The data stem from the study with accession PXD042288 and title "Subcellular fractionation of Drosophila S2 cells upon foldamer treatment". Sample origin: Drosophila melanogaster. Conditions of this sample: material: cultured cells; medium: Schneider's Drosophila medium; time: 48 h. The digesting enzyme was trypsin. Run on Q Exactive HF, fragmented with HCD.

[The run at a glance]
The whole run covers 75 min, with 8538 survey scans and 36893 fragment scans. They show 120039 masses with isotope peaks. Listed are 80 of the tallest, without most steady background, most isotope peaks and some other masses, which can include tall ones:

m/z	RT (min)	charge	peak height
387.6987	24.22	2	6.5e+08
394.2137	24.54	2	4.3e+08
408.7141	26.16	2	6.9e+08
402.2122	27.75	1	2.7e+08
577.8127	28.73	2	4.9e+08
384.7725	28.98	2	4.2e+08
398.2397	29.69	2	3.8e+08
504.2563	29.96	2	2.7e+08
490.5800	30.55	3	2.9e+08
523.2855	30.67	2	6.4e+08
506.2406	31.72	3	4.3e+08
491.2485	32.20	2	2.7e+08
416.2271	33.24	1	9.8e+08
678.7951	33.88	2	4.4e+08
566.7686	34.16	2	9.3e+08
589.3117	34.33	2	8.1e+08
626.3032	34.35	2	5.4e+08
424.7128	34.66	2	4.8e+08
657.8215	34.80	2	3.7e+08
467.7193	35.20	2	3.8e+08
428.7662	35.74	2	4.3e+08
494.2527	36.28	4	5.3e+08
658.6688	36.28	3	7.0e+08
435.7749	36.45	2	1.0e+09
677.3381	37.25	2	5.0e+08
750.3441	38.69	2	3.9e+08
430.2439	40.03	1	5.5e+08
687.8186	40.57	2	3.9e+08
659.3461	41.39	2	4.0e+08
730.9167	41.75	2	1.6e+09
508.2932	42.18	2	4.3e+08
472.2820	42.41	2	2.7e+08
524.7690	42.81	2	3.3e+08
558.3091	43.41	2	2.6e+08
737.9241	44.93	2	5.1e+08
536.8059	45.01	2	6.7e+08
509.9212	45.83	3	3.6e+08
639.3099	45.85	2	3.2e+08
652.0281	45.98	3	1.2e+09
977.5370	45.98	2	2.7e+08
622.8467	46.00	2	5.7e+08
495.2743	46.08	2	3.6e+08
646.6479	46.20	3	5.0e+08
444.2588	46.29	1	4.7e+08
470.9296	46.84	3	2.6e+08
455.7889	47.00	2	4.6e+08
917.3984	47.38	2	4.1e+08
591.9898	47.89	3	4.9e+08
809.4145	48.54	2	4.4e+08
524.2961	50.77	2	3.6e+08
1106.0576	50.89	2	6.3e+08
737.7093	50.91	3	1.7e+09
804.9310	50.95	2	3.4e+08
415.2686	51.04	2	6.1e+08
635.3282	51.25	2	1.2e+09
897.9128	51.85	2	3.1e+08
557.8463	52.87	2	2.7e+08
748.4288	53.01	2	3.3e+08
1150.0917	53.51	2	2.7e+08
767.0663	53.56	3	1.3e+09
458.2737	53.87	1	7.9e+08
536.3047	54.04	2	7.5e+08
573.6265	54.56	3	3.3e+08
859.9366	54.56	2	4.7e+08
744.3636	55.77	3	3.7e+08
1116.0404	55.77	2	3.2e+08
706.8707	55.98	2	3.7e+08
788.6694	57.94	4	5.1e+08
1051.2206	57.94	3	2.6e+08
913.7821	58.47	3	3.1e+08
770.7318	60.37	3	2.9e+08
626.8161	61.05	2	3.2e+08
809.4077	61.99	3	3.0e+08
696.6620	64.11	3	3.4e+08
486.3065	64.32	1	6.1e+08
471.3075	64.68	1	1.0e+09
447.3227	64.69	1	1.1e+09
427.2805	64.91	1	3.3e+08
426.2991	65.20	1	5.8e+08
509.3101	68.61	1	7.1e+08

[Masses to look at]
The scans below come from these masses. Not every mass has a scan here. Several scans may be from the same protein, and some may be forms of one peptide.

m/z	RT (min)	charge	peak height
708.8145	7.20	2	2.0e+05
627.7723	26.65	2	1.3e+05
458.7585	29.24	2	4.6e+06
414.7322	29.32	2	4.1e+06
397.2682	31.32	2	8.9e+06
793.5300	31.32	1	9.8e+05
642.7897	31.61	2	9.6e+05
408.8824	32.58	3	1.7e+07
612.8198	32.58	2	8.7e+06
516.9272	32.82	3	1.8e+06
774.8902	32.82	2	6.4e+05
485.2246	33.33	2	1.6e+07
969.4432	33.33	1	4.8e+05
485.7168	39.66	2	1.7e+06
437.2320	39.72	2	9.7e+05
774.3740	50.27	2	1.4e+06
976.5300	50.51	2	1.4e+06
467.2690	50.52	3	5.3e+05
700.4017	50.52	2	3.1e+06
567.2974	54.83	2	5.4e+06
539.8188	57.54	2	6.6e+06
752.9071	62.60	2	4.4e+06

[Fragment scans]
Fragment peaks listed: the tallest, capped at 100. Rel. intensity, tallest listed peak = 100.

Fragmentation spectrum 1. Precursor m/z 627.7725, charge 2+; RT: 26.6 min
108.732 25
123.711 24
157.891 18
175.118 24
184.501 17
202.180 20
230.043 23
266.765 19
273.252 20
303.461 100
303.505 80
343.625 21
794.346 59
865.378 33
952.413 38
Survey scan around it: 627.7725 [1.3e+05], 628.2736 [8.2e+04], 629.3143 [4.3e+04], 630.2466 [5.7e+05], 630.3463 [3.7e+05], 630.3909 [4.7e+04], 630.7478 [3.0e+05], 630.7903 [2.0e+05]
Likeliest peptide: STNSAGDDFNAR, 90%
Source protein: Survival of motor neuron-related-splicing factor 30 (Tdrd3, Q9VUH8)
Marked peaks: y1 175.118, y7 794.346, y8 865.378, y9 952.413

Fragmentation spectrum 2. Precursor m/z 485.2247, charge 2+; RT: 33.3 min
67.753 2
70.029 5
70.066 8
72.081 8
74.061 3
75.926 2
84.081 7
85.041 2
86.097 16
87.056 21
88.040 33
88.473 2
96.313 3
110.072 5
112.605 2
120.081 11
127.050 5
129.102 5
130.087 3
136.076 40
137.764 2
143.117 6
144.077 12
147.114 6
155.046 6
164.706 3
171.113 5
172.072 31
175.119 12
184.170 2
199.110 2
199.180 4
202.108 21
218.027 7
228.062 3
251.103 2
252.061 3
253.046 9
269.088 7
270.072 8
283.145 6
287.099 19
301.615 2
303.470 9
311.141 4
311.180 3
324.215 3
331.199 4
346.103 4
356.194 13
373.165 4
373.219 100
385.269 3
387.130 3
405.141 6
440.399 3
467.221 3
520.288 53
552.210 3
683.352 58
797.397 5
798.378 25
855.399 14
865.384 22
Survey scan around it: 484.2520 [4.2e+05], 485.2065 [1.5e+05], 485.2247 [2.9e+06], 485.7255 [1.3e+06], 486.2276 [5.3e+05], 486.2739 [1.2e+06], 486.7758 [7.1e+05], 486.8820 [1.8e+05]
Likeliest peptide: NGDYFPTR, 99%
Source protein: 26S proteasome non-ATPase regulatory subunit 4 (Rpn10, P55035)
Marked peaks: y1 175.119, y3 373.219, y4 520.288, y5 683.352, y6 798.378, y7 855.399, b2 172.072, b3 287.099, y3-NH3 356.194, b2-NH3 155.046, b3-H2O 269.088, b3-NH3 270.072, a1 87.056, a2 144.077, internal PT-CO 171.113, internal PT 199.110, internal YF-CO 283.145, internal YF 311.141, Imm-P 70.066, Imm-T 74.061, Imm-D 88.040, Imm-F 120.081, Imm-Y 136.076

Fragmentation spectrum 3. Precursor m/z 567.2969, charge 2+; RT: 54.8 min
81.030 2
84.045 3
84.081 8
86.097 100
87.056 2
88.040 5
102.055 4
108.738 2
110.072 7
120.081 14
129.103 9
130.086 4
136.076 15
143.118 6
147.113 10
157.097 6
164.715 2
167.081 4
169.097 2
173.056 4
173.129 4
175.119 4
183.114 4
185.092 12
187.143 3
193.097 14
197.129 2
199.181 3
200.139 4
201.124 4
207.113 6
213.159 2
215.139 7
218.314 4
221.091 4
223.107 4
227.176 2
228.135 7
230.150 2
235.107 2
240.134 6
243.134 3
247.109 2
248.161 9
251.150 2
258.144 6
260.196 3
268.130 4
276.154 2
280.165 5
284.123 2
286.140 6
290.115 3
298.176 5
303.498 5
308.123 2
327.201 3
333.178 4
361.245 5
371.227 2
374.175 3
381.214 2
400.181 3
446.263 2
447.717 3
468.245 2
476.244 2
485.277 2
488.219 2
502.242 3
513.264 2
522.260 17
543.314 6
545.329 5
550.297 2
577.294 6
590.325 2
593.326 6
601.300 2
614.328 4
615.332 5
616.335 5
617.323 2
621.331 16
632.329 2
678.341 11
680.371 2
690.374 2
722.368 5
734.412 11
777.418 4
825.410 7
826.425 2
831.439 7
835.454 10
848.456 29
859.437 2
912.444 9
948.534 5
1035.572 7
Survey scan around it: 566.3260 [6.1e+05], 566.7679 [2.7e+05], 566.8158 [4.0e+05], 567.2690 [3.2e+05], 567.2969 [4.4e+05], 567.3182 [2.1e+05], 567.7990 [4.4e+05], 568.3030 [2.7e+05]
Likeliest peptide: DGINLVC[+58.0055]LTK, 90%
Source protein: 26S proteasome non-ATPase regulatory subunit 4 (Rpn10, P55035)
Marked peaks: y1 147.113, y2 248.161, y3 361.245, y4 522.260, y5 621.331, y6 734.412, y7 848.456, b2 173.056, b3 286.140, b4 400.181, b5 513.264, y1-H2O 129.103, y1-NH3 130.086, y2-H2O 230.150, b3-H2O 268.130, a1 88.040, a3 258.144, internal LT-CO 187.143, internal LT-H2O 197.129, internal IN-CO 200.139, internal LV 213.159, internal LT 215.139, internal IN 228.135, internal NLV 327.201, internal LVC[+58.0055] 374.175, internal NLVC[+58.0055] 488.219, Imm-K-NH3 84.081, Imm-L/I 86.097, Imm-N 87.056

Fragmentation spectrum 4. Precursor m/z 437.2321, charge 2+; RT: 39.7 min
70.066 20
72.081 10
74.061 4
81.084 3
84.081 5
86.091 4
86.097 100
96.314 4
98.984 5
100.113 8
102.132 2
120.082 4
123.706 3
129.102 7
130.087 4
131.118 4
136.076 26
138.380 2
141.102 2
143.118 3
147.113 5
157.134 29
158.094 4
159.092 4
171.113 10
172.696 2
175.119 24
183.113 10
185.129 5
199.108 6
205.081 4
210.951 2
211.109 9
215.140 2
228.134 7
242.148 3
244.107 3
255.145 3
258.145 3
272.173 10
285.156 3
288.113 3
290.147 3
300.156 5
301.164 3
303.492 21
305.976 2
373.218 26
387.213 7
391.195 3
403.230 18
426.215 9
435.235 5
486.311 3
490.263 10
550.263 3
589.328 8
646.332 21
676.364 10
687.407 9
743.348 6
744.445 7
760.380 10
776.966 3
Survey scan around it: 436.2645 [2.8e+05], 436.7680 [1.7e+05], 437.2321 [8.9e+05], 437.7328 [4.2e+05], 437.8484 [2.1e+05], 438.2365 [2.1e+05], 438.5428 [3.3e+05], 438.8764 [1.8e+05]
Likeliest peptide: LNGWLDR, 99%
Source protein: IP05783p (GstE9-RA, D8FT08)
Marked peaks: y1 175.119, y2 290.147, y3 403.230, y5 646.332, y6 760.380, b2 228.134, b3 285.156, y1-NH3 158.094, y6-NH3 743.348, b2-NH3 211.109, Imm-L/I 86.097, Imm-W 159.092

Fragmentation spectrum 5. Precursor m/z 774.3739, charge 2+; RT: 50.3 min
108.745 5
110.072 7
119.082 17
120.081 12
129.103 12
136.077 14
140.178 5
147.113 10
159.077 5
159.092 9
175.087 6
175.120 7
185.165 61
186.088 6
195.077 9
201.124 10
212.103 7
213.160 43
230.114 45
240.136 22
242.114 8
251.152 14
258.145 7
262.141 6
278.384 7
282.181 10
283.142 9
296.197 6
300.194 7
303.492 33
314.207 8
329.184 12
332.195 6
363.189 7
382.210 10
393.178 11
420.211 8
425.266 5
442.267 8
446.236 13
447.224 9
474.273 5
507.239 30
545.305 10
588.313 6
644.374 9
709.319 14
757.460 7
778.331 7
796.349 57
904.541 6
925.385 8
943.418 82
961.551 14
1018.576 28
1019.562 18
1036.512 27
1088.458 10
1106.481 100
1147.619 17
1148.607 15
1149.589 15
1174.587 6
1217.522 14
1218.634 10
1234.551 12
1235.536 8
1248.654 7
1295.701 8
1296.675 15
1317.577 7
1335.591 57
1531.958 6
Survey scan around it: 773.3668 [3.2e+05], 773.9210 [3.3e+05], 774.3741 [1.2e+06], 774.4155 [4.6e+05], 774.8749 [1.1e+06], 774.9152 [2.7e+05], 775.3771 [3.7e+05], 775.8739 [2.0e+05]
Likeliest peptide: no peptide assigned

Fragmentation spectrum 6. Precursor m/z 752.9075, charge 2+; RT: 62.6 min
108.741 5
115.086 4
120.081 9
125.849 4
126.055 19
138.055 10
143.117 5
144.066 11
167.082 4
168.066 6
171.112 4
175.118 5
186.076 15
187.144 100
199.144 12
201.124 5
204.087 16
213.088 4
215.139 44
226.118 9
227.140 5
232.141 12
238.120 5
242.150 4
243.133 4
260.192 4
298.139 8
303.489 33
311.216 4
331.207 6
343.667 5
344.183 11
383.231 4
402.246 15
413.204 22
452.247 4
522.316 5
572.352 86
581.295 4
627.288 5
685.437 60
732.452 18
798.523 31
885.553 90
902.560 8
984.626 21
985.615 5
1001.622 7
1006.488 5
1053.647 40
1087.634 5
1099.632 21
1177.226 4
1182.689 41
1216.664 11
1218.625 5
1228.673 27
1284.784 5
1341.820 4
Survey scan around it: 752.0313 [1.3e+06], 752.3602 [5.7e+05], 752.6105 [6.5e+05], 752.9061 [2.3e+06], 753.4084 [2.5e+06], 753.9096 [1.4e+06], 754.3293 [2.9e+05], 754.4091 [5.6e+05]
Likeliest peptide: [Acetyl]-TM[Oxidation]ITDSLAVVLQR, 90%
Source protein: Beta-galactosidase (lacZ, P00722, Escherichia coli)
Marked peaks: y1 175.118, y6 685.437, y7 798.523, y8 885.553, b1 144.066

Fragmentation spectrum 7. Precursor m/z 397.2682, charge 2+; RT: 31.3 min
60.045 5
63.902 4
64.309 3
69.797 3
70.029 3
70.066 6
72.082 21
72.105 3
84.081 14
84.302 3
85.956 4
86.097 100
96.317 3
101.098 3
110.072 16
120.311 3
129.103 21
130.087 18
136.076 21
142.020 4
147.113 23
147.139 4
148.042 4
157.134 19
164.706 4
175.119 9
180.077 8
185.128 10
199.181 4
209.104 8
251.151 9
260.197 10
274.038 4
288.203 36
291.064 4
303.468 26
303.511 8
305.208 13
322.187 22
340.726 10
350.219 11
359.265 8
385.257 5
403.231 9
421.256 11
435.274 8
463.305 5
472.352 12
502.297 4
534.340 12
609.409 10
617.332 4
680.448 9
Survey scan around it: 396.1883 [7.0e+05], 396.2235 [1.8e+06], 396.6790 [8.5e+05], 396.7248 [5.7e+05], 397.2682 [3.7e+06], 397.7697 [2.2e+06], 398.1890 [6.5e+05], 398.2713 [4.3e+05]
Likeliest peptide: IAHLVLK, 99%
Source protein: 26S proteasome non-ATPase regulatory subunit 4 (Rpn10, P55035)
Marked peaks: y1 147.113, y2 260.197, y3 359.265, y4 472.352, y5 609.409, y5^2 305.208, y6 680.448, y6^2 340.726, b2 185.128, b3 322.187, b4 435.274, b5 534.340, y1-H2O 129.103, y1-NH3 130.087, a2 157.134, internal AH 209.104, internal HL 251.151, internal HLV 350.219, internal AHLV 421.256, internal HLVL 463.305, Imm-V 72.082, Imm-K-NH3 84.081, Imm-L/I 86.097, Imm-H 110.072

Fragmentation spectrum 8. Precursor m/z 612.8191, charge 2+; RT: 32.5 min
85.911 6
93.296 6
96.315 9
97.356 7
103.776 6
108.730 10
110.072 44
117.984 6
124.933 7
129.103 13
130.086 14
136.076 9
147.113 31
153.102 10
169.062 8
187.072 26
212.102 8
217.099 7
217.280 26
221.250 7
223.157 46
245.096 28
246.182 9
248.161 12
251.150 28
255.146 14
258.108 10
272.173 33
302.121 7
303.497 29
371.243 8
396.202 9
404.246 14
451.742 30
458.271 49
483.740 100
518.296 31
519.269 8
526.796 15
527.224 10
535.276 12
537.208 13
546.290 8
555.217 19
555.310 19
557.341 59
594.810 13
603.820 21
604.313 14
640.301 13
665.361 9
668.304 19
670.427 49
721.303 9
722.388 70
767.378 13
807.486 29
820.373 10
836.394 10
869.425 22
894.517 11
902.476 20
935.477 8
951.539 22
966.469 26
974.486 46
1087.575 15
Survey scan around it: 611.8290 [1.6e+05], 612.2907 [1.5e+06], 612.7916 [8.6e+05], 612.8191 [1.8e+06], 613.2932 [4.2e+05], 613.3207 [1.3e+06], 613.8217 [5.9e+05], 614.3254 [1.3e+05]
Likeliest peptide: DGTGSHLVSVPR, 99%
Source protein: 26S proteasome non-ATPase regulatory subunit 4 (Rpn10, P55035)
Marked peaks: y2 272.173, y3 371.243, y4 458.271, y5 557.341, y6 670.427, y7 807.486, y7^2 404.246, y8 894.517, y9 951.539, y10^2 526.796, y11^2 555.310, b6 555.217, b7 668.304, y2-NH3 255.146, b6-H2O 537.208, b9-H2O 836.394, a6 527.224, prec-H2O^2 603.820, prec-NH3^2 604.313, Imm-H 110.072
Likely interfering peptide: EGAPM[Oxidation]GFGSGAVK, 2+, precursor 612.29. Ions: y1 147.113, b2 187.072, y2 246.182, b3 258.108, y6 518.296, y7 665.361, y8 722.388, y9 869.425, y10 966.469

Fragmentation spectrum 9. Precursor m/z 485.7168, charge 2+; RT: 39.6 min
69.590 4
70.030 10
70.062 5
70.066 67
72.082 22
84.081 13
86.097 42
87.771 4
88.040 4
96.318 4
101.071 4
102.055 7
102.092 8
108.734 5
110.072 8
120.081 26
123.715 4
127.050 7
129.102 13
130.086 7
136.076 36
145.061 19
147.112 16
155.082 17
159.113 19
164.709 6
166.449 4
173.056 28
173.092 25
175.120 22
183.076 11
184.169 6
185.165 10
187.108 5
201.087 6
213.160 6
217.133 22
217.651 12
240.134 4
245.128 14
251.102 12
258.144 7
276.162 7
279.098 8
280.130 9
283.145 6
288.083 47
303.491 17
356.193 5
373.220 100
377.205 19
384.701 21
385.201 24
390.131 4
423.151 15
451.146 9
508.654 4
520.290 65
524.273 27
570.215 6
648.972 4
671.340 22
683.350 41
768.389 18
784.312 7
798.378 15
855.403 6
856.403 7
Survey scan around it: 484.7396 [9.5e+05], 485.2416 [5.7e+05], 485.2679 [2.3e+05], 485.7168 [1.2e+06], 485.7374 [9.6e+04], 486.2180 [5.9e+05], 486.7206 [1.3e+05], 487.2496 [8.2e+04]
Relative to scan 2, the neutral mass is about 0.98 Da heavier. Shared peaks include scan 2's y1, y3, y4, y5, y6 and y7. Moved by the same mass: that scan's b2 to 173.056, b3 to 288.083.
Likeliest peptide: N[Deamidated]GDYFPTR, 99%
Source protein: 26S proteasome non-ATPase regulatory subunit 4 (Rpn10, P55035)
Marked peaks: y1 175.120, y2 276.162, y3 373.220, y4 520.290, y5 683.350, y6 798.378, y7 855.403, b2 173.056, b3 288.083, b4 451.146, y3-NH3 356.193, a1 88.040, a2 145.061, a4 423.151, internal FP-CO 217.133, internal FP 245.128, internal DY-CO 251.102, internal DY 279.098, Imm-P 70.066, Imm-F 120.081, Imm-Y 136.076

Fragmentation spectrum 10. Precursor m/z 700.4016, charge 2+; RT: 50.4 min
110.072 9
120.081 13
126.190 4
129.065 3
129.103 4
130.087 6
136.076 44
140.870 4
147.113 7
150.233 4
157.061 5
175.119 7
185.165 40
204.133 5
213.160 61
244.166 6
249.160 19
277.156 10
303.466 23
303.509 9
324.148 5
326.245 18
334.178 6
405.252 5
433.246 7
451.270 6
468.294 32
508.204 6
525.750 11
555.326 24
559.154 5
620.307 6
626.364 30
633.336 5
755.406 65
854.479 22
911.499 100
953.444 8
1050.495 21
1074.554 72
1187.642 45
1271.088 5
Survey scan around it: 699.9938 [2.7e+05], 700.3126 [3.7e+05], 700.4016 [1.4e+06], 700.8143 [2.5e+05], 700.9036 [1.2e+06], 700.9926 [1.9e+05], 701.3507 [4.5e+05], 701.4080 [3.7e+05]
Likeliest peptide: LVLYGVEASPPVR, 99%
Source protein: IP05783p (GstE9-RA, D8FT08)
Marked peaks: y1 175.119, y4 468.294, y5 555.326, y6 626.364, y7 755.406, y8 854.479, y9 911.499, y10 1074.554, y11 1187.642, b2 213.160, b3 326.245, y4-NH3 451.270, a2 185.165, internal LY-CO 249.160, internal LY 277.156, internal LYG 334.178, internal VLYG 433.246, Imm-Y 136.076

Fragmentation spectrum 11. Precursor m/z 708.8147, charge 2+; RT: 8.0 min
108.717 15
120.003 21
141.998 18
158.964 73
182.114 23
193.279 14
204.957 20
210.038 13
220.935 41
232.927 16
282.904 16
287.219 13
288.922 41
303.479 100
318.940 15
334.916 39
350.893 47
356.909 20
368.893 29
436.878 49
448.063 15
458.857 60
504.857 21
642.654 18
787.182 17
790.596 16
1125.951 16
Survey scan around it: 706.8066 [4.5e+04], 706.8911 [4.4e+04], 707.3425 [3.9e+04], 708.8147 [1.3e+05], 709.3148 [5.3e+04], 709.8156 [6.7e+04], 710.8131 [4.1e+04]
Likeliest peptide: unidentified

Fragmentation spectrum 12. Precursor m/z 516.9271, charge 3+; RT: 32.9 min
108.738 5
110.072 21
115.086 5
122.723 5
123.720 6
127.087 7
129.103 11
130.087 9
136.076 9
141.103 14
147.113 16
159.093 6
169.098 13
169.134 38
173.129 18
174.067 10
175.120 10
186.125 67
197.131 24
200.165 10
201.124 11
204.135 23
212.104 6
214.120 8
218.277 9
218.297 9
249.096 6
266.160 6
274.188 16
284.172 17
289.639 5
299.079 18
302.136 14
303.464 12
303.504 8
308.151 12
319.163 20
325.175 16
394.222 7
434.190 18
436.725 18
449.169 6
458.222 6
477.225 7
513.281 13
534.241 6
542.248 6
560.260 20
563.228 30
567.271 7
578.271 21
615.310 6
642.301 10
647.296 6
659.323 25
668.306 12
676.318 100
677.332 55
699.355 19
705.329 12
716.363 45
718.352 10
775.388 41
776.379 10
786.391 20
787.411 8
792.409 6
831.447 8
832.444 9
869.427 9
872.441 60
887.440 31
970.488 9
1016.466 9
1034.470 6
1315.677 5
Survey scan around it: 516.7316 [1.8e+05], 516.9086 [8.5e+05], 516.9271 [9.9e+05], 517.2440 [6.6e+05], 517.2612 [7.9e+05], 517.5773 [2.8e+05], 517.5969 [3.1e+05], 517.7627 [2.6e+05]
Likeliest peptide: NPQHTVPVLEDDGK, 99%
Source protein: IP05783p (GstE9-RA, D8FT08)
Marked peaks: y1 147.113, y2 204.135, y3 319.163, y4 434.190, y5 563.228, y6 676.318, y7 775.388, y8 872.441, y8^2 436.725, b2 212.104, b4 477.225, b5 578.271, b5^2 289.639, y1-H2O 129.103, y1-NH3 130.087, y2-H2O 186.125, y3-NH3 302.136, b5-H2O 560.260, b6-H2O 659.323, internal VP-CO 169.134, internal TV-CO 173.129, internal VP 197.131, internal TV 201.124, Imm-H 110.072
Likely interfering peptide: NVSDVM[Oxidation]TSWTQHK, 3+, precursor 516.91. Ions: b2 214.120, y2 284.172, y4 513.281, y5 699.355, y6 786.391, y7 887.440

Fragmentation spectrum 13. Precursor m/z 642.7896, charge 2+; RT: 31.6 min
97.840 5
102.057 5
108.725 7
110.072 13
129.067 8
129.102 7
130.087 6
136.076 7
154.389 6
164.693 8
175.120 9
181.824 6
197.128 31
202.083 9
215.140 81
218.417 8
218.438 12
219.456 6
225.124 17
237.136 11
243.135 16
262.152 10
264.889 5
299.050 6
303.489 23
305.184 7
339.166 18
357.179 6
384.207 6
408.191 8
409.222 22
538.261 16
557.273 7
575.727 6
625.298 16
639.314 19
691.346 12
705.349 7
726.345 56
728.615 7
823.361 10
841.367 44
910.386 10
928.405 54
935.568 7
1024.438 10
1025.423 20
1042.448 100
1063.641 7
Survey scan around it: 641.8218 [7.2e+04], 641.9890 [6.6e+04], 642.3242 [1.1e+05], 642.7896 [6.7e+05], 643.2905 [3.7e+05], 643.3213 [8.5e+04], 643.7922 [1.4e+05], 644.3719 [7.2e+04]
Likeliest peptide: EINSDSTEFSR, 99%
Source protein: Protein Gawky (gw, Q8SY33)
Marked peaks: y1 175.120, y2 262.152, y3 409.222, y4 538.261, y5 639.314, y6 726.345, y7 841.367, y8 928.405, y9 1042.448, b2 243.135, b3 357.179, y7-H2O 823.361, y8-H2O 910.386, y9-H2O 1024.438, y9-NH3 1025.423, b2-H2O 225.124, b3-H2O 339.166, a1 102.057, a2 215.140, internal NS 202.083

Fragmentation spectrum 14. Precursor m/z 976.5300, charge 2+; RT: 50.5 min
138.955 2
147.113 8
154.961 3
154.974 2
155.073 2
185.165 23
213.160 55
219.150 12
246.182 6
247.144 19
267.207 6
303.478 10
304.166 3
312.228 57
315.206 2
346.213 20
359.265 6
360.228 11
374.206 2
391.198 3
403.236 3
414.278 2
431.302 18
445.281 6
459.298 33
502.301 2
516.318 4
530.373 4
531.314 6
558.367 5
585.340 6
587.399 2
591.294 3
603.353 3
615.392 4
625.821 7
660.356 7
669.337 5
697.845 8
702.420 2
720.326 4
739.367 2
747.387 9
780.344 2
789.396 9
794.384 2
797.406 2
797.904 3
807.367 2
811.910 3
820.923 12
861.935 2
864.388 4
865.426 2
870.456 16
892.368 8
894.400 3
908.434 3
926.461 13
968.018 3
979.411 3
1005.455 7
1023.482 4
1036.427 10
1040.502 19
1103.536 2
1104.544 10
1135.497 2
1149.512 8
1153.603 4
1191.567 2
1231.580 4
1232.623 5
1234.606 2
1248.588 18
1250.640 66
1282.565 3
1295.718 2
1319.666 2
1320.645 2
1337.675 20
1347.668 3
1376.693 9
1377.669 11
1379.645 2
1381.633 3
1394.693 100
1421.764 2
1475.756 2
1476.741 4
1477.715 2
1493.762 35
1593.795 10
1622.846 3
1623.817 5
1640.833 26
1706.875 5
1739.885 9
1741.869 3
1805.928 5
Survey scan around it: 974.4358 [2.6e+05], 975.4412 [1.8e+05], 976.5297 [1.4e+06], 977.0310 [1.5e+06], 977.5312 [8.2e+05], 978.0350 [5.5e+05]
Likeliest peptide: IVVFVGSPINHEEGDLVK, 99%
Source protein: 26S proteasome non-ATPase regulatory subunit 4 (Rpn10, P55035)
Marked peaks: y1 147.113, y2 246.182, y3 359.265, y5 531.314, y6 660.356, y7 789.396, y8 926.461, y9 1040.502, y10 1153.603, y11 1250.640, y11^2 625.821, y12 1337.675, y12^2 669.337, y13 1394.693, y13^2 697.845, y14 1493.762, y14^2 747.387, y15 1640.833, y15^2 820.923, y16 1739.885, y16^2 870.456, b2 213.160, b3 312.228, b4 459.298, b5 558.367, b6 615.392, b7 702.420, b13 1421.764, b15 1593.795, b15^2 797.406, b16 1706.875, b17 1805.928, y9-NH3 1023.482, y11-H2O 1232.623, y12-H2O 1319.666, y12-NH3 1320.645, y13-H2O 1376.693, y13-NH3 1377.669, y14-H2O 1475.756, y14-NH3 1476.741, y15-NH3 1623.817, y15-H2O^2 811.910, y16-NH3^2 861.935, a2 185.165, a4 431.302, a5 530.373, prec-NH3^2 968.018, internal VF-CO 219.150, internal VF 247.144, internal FVG 304.166, internal VVF 346.213, internal FVGS 391.198, internal VFVG 403.236, internal VVFV 445.281, internal PINHE 591.294, b15^2+i 797.904

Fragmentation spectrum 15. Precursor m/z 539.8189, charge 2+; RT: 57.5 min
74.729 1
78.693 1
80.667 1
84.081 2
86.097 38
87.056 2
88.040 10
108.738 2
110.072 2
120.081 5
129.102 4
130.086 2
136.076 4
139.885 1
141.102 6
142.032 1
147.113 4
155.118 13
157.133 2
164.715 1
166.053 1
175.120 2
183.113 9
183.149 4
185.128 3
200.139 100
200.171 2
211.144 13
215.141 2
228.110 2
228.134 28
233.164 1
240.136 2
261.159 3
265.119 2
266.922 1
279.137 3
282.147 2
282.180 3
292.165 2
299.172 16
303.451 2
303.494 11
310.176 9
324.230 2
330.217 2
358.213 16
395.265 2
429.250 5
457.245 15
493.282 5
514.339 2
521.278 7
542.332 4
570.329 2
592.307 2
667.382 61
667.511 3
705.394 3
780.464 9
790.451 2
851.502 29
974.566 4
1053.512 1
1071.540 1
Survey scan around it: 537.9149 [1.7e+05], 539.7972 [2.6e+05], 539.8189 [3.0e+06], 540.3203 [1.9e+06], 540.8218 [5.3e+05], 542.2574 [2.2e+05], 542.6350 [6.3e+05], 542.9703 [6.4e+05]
Likeliest peptide: NIAIPLFYK, 99%
Source protein: IP05783p (GstE9-RA, D8FT08)
Marked peaks: y1 147.113, y2 310.176, y3 457.245, y4 570.329, y5 667.382, y6 780.464, y7 851.502, b2 228.134, b3 299.172, y1-H2O 129.102, y1-NH3 130.086, y2-H2O 292.165, b3-NH3 282.147, a1 87.056, a2 200.139, internal IA-CO 157.133, internal IP-CO 183.149, internal IA 185.128, internal IP 211.144, internal LF-CO 233.164, internal LF 261.159, internal AIP 282.180, internal IPL 324.230, internal PLF 358.213, internal IAIP 395.265, internal PLFY 521.278, Imm-K-NH3 84.081, Imm-L/I 86.097, Imm-F 120.081, Imm-Y 136.076

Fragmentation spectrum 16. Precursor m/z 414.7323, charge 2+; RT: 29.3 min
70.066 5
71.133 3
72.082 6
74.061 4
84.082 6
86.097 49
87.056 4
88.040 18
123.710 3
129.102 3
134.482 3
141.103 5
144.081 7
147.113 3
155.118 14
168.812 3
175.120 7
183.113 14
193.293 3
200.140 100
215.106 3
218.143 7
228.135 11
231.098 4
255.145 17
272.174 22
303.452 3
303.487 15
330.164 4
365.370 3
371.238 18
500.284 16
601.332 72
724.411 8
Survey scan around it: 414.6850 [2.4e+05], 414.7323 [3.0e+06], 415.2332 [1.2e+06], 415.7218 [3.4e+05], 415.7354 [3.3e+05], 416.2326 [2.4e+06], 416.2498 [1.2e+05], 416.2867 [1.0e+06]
Likeliest peptide: NITEVPR, 99%
Source protein: IP05783p (GstE9-RA, D8FT08)
Marked peaks: y1 175.120, y2 272.174, y3 371.238, y4 500.284, y5 601.332, b2 228.135, y2-NH3 255.145, a1 87.056, a2 200.140, internal TE 231.098, Imm-P 70.066, Imm-V 72.082, Imm-T 74.061, Imm-L/I 86.097

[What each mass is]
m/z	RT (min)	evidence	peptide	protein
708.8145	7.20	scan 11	not assigned	-
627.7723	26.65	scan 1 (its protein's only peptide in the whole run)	STNSAGDDFNAR	Tdrd3 (rests on one peptide)
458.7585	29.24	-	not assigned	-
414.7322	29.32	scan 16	NITEVPR	GstE9-RA
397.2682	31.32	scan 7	IAHLVLK	Rpn10
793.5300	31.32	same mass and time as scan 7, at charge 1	IAHLVLK	Rpn10
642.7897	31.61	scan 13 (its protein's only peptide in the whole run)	EINSDSTEFSR	gw (rests on one peptide)
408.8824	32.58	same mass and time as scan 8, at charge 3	DGTGSHLVSVPR	Rpn10
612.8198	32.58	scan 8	DGTGSHLVSVPR	Rpn10
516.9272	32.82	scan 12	NPQHTVPVLEDDGK	GstE9-RA
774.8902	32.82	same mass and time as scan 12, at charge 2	NPQHTVPVLEDDGK	GstE9-RA
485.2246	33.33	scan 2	NGDYFPTR	Rpn10
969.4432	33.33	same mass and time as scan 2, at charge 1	NGDYFPTR	Rpn10
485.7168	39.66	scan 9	N[Deamidated]GDYFPTR	Rpn10
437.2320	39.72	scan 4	LNGWLDR	GstE9-RA
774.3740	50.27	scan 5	not assigned	-
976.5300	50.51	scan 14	IVVFVGSPINHEEGDLVK	Rpn10
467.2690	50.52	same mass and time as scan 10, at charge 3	LVLYGVEASPPVR	GstE9-RA
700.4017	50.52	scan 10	LVLYGVEASPPVR	GstE9-RA
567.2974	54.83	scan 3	DGINLVC[+58.0055]LTK	Rpn10
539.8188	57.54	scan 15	NIAIPLFYK	GstE9-RA
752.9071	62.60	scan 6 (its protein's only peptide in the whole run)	[Acetyl]-TM[Oxidation]ITDSLAVVLQR	lacZ (rests on one peptide)

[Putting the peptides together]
- Scans 2, 3, 7, 8, 9 and 14: 5 peptides of 26S proteasome non-ATPase regulatory subunit 4 (Rpn10, P55035). These scans cover residues 18-25, 31-40, 92-98, 109-126 and 164-175 of its 396 residues.
- Scans 4, 10, 12, 15 and 16: 5 peptides of IP05783p (GstE9-RA, D8FT08). These scans cover residues 12-24, 58-71, 122-137 and 193-199 of its 229 residues.